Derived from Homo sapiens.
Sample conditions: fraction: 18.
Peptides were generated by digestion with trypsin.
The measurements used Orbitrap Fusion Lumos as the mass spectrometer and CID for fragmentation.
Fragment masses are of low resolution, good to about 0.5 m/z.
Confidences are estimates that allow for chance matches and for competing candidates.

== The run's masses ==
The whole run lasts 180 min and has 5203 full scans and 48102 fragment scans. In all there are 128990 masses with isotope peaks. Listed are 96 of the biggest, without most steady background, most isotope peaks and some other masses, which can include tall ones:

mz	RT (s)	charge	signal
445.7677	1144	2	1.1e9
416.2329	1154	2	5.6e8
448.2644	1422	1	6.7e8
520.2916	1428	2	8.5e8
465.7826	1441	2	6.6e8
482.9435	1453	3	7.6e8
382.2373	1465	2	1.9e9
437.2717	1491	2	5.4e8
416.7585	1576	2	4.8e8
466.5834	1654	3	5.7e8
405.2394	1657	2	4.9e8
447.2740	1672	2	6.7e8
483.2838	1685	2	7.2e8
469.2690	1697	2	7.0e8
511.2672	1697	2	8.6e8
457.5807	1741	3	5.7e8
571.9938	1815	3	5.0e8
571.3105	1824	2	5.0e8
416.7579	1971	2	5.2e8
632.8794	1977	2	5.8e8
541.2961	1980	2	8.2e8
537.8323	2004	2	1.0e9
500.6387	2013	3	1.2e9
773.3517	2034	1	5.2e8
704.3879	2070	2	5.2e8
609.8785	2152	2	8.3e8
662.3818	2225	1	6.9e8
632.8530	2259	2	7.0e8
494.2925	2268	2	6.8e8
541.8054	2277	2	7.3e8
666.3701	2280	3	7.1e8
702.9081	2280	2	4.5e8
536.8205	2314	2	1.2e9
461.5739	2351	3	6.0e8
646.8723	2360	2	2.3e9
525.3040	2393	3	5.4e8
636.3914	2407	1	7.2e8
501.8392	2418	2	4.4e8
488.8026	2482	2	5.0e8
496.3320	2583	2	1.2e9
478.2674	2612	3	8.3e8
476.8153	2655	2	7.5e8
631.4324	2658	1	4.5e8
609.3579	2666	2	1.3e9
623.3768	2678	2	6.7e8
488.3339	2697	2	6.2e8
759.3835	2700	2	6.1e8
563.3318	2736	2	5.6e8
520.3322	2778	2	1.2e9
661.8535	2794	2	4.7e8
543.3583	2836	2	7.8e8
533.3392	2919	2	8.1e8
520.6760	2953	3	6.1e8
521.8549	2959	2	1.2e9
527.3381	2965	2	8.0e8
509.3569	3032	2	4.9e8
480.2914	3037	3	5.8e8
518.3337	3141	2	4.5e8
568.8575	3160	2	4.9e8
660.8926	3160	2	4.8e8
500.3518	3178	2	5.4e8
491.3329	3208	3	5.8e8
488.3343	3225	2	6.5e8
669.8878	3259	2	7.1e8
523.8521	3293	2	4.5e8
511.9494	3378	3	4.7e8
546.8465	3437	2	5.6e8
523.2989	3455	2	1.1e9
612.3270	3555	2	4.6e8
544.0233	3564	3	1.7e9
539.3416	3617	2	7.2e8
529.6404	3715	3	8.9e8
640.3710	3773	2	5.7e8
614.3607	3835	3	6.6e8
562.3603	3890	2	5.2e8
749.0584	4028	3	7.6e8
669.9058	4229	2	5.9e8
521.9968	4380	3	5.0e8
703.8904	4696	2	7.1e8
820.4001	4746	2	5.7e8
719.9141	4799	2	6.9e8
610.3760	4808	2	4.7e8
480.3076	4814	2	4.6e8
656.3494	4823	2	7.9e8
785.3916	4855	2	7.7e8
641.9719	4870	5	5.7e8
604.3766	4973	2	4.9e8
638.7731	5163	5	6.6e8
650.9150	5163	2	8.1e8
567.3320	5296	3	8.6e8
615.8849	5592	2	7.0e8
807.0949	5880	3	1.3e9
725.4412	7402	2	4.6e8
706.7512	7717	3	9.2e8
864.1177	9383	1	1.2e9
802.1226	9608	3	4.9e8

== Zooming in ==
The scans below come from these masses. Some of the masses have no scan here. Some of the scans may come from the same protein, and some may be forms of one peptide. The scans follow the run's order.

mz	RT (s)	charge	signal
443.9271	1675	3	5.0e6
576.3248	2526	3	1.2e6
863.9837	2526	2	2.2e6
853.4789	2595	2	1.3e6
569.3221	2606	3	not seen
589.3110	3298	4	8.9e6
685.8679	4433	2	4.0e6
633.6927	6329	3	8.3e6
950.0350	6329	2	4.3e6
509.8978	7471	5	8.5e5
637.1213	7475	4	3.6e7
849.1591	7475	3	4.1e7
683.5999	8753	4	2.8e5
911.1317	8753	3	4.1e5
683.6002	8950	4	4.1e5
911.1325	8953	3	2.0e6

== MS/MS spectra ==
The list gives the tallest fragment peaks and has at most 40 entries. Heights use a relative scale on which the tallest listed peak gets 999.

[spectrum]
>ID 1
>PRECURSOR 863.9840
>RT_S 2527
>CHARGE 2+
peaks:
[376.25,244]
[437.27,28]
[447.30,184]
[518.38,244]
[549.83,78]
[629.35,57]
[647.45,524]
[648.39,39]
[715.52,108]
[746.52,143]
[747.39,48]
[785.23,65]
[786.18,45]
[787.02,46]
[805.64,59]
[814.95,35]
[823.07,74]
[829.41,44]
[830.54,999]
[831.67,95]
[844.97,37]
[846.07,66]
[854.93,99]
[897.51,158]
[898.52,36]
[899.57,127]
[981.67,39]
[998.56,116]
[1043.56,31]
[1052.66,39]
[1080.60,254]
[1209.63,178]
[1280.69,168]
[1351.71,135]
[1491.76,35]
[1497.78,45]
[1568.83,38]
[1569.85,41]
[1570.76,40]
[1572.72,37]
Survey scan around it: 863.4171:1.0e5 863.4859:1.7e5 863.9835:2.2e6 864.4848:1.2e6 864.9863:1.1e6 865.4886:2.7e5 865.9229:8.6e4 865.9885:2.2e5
Peptide call: (tmt)-GAK(tmt)DC(triox)VEAAK(tmt) (confidence 90%)
From: Vigilin (HDLBP, Q00341)
Fragment annotation:
b4	830.54
y4	647.45
b6	1080.60
y3	518.38
y1	376.25
y2	447.30
b7	1209.63
b8	1280.69
y6	897.51
y5	746.52
b9	1351.71
b3	715.52
parent-H2O++	854.93
b4 13C	831.67
y4-H2O	629.35
y5 13C	747.39
b5	981.67
y4 13C	648.39
a6	1052.66
y6 13C	898.52

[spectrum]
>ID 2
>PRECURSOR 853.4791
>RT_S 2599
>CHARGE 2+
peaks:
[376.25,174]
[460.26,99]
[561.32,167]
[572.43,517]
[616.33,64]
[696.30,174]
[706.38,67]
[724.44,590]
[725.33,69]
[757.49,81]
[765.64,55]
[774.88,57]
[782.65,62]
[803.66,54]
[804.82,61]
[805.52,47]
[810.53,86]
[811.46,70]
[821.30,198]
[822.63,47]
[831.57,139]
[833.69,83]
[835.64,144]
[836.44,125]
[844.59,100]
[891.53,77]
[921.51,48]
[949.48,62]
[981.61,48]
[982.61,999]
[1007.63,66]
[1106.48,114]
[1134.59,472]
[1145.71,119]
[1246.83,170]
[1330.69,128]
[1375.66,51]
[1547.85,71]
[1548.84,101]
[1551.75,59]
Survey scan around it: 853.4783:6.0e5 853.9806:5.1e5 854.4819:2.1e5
Peptide call: (tmt)-TETYPQGQPVK(tmt) (confidence 99%)
From: S1 RNA-binding domain-containing protein 1 (SRBD1, Q8N5C6)
Fragment annotation:
y7	982.61
b4	724.44
y3	572.43
b8	1134.59
b5	821.30
a4	696.30
y1	376.25
y9	1246.83
b3	561.32
b10	1330.69
y8	1145.71
parent-H2O++	844.59
b2	460.26
y5	757.49
b4 13C	725.33
b4-H2O	706.38
b6	949.48
y10	1375.66
a6	921.51

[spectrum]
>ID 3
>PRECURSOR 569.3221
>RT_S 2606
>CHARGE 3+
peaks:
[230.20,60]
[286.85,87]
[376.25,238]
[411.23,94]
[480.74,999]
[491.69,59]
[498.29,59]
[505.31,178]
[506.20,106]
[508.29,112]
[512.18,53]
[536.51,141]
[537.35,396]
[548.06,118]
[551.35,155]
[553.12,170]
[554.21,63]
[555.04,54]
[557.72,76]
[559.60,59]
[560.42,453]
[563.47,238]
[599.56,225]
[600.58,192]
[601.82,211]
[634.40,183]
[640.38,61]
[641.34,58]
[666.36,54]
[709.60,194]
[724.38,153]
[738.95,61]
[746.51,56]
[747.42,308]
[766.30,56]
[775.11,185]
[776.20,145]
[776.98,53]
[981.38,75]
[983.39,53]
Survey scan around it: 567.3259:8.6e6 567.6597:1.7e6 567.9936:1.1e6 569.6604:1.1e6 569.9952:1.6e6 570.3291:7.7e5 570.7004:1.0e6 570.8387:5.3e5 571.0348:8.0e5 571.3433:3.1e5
Peptide call: (tmt)-TETYPQGQPVK(tmt) (confidence 90%)
From: S1 RNA-binding domain-containing protein 1 (SRBD1, Q8N5C6)
Fragment annotation:
parent-H2O+++	563.47
y1	376.25
b4	724.38
b5++	411.23
y3++	286.85
y7++	491.69

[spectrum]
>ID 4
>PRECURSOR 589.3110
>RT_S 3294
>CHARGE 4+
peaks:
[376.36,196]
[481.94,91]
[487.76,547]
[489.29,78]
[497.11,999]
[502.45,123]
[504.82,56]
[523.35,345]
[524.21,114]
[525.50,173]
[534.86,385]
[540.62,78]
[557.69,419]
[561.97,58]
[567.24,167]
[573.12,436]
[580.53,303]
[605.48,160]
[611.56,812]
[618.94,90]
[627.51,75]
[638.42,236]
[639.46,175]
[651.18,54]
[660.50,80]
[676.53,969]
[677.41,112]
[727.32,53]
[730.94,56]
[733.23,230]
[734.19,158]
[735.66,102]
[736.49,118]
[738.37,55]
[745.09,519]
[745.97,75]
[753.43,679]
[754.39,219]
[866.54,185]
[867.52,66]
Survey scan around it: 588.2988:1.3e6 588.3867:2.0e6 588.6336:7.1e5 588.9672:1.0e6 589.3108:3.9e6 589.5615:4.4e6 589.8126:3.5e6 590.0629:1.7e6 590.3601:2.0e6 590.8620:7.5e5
Peptide call: (tmt)-YK(tmt)EENNDHLDDFK(tmt) (confidence 99%)
From: Ubiquitin carboxyl-terminal hydrolase 8 (USP8, P40818)
Fragment annotation:
b8+++	497.11
b7++	676.53
b11+++	611.56
y4	753.43
b8++	745.09
b10+++	573.12
b9+++	534.86
y2	523.35
y3	638.42
y4 13C	754.39
y1	376.36
y5	866.54
y6++	502.45
y2 13C	524.21
b6++	618.94
y5 13C	867.52
b5++	561.97
b4++	504.82
y10++	738.37

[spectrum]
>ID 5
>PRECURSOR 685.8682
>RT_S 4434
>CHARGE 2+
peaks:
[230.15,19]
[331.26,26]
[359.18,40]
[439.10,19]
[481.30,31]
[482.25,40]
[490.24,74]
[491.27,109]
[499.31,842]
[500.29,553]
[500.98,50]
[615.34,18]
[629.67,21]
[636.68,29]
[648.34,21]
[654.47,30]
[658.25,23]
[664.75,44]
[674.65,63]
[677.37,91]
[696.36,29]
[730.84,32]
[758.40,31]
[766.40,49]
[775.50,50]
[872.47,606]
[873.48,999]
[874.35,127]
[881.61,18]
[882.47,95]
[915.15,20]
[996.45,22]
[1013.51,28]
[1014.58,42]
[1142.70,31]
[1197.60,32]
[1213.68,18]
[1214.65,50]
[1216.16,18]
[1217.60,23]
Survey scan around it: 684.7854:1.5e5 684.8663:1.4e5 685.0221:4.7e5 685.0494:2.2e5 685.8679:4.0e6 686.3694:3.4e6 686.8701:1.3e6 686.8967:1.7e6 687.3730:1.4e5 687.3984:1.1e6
Peptide call: (tmt)-EMPGLDPNLR (confidence 30%); alternatively none of these (confidence 70%)
From: S1 RNA-binding domain-containing protein 1 (SRBD1, Q8N5C6), if the peptide is right
Fragment annotation:
y4	499.31
b6	872.47
b2	490.24
y7-H2O	766.40
y4-NH3	482.25
b1	359.18
y4-H2O	481.30
a1	331.26

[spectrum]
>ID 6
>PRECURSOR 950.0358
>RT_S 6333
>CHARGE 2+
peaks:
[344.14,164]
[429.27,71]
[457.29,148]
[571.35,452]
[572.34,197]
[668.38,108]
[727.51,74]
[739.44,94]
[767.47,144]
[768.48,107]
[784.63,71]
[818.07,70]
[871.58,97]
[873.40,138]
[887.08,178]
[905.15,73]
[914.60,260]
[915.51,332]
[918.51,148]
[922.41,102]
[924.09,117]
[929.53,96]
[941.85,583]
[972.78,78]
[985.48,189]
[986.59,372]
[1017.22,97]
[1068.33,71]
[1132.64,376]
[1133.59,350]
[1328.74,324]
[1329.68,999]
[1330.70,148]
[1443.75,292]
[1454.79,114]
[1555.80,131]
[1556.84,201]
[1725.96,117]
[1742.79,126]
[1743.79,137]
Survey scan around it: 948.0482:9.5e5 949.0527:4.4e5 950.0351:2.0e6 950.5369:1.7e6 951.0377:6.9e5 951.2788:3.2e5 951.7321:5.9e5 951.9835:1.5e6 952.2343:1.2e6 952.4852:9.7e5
Peptide call: (tmt)-NLNPVFGGSGPALTGLR (confidence 99%)
From: Ubiquitin carboxyl-terminal hydrolase 8 (USP8, P40818)
Fragment annotation:
parent-NH3++	941.85
b3	571.35
y12	1132.64
y14	1328.74
b6	914.60
b3 13C	572.34
y11	985.48
b1	344.14
b2	457.29
b5	767.47
y16	1555.80
b4	668.38
y9	871.58
a5	739.44
y7	727.51
y8	784.63

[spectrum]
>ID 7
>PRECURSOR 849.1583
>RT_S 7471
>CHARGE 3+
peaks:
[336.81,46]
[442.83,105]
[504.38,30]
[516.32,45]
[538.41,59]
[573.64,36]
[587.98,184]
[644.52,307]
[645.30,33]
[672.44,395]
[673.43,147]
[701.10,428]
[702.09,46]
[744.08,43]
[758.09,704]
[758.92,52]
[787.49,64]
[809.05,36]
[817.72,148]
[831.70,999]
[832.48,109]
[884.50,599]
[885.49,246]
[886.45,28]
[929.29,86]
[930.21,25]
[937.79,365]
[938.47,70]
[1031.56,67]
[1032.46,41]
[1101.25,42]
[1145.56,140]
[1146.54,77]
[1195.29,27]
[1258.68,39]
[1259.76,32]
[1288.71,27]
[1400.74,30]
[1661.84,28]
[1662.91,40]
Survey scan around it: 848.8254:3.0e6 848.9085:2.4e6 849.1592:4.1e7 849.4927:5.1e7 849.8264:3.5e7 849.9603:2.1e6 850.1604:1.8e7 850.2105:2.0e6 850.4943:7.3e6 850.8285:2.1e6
Peptide call: (tmt)-DK(tmt)FPEVIINFPDPAQK(tmt) (confidence 99%)
From: Vigilin (HDLBP, Q00341)
Fragment annotation:
b10++	831.70
b9++	758.09
y6	884.50
b8++	701.10
y4	672.44
b12++	937.79
b7++	644.52
y6 13C	885.49
b6++	587.98
y4 13C	673.43
y8	1145.56
y6++	442.83
b12-NH3++	929.29
y8 13C	1146.54
y7	1031.56
y5	787.49
b5++	538.41
y4++	336.81
y7++	516.32
y15++	1101.25
y7 13C	1032.46
y9	1258.68
y8++	573.64
b8	1400.74
y2	504.38
b10	1661.84

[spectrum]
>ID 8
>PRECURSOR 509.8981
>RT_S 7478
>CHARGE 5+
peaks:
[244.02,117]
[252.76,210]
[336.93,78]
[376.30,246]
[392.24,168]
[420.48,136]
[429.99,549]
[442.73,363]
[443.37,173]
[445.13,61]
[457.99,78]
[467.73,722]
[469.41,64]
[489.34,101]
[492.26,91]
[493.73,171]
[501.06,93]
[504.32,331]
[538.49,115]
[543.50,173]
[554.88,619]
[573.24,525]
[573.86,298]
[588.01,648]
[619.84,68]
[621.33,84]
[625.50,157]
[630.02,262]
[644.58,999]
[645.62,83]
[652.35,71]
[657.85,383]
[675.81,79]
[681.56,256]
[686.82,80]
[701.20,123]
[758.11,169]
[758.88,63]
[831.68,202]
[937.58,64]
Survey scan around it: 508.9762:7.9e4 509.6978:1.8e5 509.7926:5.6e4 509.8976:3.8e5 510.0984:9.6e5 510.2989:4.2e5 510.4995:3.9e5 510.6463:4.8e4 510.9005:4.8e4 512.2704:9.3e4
The same neutral mass as scan 7, at another charge and at about the same time. The peaks in common include scan 7's b8++, b9++, b10++, b12++, y2, y4++, y6++ and y8++.
Peptide call: (tmt)-DK(tmt)FPEVIINFPDPAQK(tmt) (confidence 99%)
From: Vigilin (HDLBP, Q00341)
Fragment annotation:
b7++	644.58
b6++	588.01
y8++	573.24
y6++	442.73
y2	504.32
y9++	630.02
y1	376.30
y2++	252.76
b10++	831.68
b9++	758.11
b8++	701.20
b5++	538.49
y10++	686.82
y4++	336.93
b12++	937.58

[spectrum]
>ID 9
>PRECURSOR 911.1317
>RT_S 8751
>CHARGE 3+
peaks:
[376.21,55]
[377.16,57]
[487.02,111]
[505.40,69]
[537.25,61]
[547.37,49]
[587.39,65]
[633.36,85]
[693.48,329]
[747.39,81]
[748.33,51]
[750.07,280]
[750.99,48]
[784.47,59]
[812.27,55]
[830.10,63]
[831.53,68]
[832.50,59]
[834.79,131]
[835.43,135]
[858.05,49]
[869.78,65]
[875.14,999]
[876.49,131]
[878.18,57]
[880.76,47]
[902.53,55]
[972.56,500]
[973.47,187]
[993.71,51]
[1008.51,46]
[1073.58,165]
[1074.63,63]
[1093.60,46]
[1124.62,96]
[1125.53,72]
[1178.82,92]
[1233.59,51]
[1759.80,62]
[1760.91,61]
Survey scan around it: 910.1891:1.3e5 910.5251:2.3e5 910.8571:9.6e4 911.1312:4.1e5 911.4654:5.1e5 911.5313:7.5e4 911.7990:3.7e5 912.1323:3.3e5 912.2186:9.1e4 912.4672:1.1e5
Peptide call: (tmt)-FPLMLDM(ox)YELC(cam)TPELQEK(tmt) (confidence 85%); alternatively (tmt)-FPLM(ox)LDMYELC(cam)TPELQEK(tmt) (confidence 15%)
Localization is not certain.
From: Ubiquitin carboxyl-terminal hydrolase 14 (USP14, P54578)
Fragment annotation for the leading candidate:
y6	972.56
b9++	693.48
b10++	750.07
y6 13C	973.47
y7	1073.58
y6++	487.02
b17++	1178.82
y3	633.36
y2	505.40
b5	831.53
b3	587.39
y7 13C	1074.63
b11++	830.10
b12	1759.80
b12 13C	1760.91
y7++	537.25
b1	377.16
y1	376.21
b14++	993.71
y8	1233.59
b7++	547.37
b7	1093.60

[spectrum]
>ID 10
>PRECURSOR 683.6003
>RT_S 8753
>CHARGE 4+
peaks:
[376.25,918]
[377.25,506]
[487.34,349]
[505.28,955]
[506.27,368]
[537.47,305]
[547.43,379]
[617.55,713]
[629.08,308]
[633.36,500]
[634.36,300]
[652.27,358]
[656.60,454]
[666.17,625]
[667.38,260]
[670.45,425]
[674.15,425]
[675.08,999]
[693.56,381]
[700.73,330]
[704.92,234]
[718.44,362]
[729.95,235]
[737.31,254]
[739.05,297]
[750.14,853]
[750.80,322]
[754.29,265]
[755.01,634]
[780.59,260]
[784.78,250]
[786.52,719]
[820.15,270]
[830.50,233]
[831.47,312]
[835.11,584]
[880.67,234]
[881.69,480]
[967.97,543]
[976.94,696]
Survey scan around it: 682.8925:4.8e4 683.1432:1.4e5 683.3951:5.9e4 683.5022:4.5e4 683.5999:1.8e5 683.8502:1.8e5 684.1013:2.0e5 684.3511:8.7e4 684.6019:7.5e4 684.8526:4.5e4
Same neutral mass as scan 9, in a different charge state and at about the same time. Recurring here: scan 9's b5, b9++, b10++, y1, y2 and y3.
Peptide call: (tmt)-FPLMLDM(ox)YELC(cam)TPELQEK(tmt) (confidence 95%)
From: Ubiquitin carboxyl-terminal hydrolase 14 (USP14, P54578)
Fragment annotation:
y2	505.28
y1	376.25
b10++	750.14
y3	633.36
y9++	674.15
b9++	693.56
y2 13C	506.27
b4	718.44
b5	831.47
y11++	820.15
b12++	880.67

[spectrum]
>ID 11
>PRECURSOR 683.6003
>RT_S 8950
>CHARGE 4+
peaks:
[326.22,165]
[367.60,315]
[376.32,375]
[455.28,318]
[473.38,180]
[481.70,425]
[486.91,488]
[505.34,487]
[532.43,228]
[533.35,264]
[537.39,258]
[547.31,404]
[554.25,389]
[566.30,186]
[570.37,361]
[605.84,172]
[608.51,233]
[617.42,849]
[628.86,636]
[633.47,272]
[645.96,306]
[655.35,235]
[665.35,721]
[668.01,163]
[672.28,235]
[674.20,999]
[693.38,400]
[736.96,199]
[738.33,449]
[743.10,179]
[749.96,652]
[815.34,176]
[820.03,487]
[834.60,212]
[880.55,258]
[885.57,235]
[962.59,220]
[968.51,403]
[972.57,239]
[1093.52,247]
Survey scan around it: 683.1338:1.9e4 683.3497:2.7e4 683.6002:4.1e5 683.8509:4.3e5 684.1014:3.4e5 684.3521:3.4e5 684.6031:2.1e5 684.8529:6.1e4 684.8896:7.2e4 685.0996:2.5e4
Same precursor as scan 10, but 3 min later. A modification may sit on another residue here, which would move the fragments between the two sites. Shared peaks include that scan's b9++, b10++, b12++, y1, y2, y3, y9++ and y11++.
Peptide call: (tmt)-FPLM(ox)LDMYELC(cam)TPELQEK(tmt) (confidence 98%)
From: Ubiquitin carboxyl-terminal hydrolase 14 (USP14, P54578)
Fragment annotation:
y9++	674.20
y8++	617.42
b10++	749.96
y6++	486.91
y2	505.34
y11++	820.03
y10++	738.33
b9++	693.38
y1	376.32
y3	633.47
y7++	537.39
b12++	880.55
b7	1093.52
y6	972.57
y12++	885.57
b6	962.59

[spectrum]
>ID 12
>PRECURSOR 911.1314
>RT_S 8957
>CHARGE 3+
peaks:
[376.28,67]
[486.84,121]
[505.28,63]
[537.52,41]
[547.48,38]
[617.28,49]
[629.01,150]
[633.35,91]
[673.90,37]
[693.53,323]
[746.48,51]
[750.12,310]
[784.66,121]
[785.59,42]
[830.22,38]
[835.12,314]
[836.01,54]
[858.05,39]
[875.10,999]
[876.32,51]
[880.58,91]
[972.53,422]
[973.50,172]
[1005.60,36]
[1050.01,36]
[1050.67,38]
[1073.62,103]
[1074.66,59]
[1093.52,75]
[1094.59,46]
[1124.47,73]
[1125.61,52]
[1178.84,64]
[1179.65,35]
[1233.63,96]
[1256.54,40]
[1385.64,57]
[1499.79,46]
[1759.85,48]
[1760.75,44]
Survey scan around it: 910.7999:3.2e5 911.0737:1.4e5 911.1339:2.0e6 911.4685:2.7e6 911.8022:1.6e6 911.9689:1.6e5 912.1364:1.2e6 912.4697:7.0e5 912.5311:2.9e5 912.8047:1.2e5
Same neutral mass as scan 10, at another charge, but 3 min later. A modification may sit on another residue here, which would move the fragments between the two sites. The peaks in common include that scan's b9++, b10++, b12++, y1, y2, y3 and y9++.
Peptide call: (tmt)-FPLM(ox)LDMYELC(cam)TPELQEK(tmt) (confidence 65%); alternatively (tmt)-FPLMLDM(ox)YELC(cam)TPELQEK(tmt) (confidence 30%)
Localization is not certain.
From: Ubiquitin carboxyl-terminal hydrolase 14 (USP14, P54578)
Fragment annotation for the leading candidate:
y6	972.53
b9++	693.53
b10++	750.12
y6 13C	973.50
b8++	629.01
y6++	486.84
y7	1073.62
y8	1233.63
y3	633.35
b12++	880.58
b7	1093.52
y1	376.28
y2	505.28
y7 13C	1074.66
b9	1385.64
y4	746.48
y8++	617.28
b12	1759.85
b7 13C	1094.59
b12 13C	1760.75
y7++	537.52
b8	1256.54
y9++	673.90
b15++	1050.01

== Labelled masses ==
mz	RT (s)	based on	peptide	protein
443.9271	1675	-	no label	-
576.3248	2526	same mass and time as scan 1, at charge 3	(tmt)-GAK(tmt)DC(triox)VEAAK(tmt)	HDLBP
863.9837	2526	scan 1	(tmt)-GAK(tmt)DC(triox)VEAAK(tmt)	HDLBP
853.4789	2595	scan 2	(tmt)-TETYPQGQPVK(tmt)	SRBD1
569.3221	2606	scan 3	(tmt)-TETYPQGQPVK(tmt)	SRBD1
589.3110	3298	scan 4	(tmt)-YK(tmt)EENNDHLDDFK(tmt)	USP8
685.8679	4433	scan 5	(tmt)-EMPGLDPNLR (only a guess)	SRBD1, if the peptide is right
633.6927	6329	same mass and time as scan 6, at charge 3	(tmt)-NLNPVFGGSGPALTGLR	USP8
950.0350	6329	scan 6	(tmt)-NLNPVFGGSGPALTGLR	USP8
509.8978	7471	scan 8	(tmt)-DK(tmt)FPEVIINFPDPAQK(tmt)	HDLBP
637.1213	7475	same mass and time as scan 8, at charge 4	(tmt)-DK(tmt)FPEVIINFPDPAQK(tmt)	HDLBP
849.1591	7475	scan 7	(tmt)-DK(tmt)FPEVIINFPDPAQK(tmt)	HDLBP
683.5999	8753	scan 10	(tmt)-FPLMLDM(ox)YELC(cam)TPELQEK(tmt)	USP14
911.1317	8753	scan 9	(tmt)-FPLMLDM(ox)YELC(cam)TPELQEK(tmt) (site uncertain)	USP14
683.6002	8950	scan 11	(tmt)-FPLM(ox)LDMYELC(cam)TPELQEK(tmt)	USP14
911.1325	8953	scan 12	(tmt)-FPLM(ox)LDMYELC(cam)TPELQEK(tmt) (site uncertain)	USP14

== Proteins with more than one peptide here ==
- Scans 1, 7 and 8: 2 peptides of Vigilin (HDLBP, Q00341). These scans cover residues 535-550 and 851-860 of its 1268 residues.
- Scans 4 and 6: 2 peptides of Ubiquitin carboxyl-terminal hydrolase 8 (USP8, P40818). These scans cover residues 764-780 and 893-905 of its 1118 residues.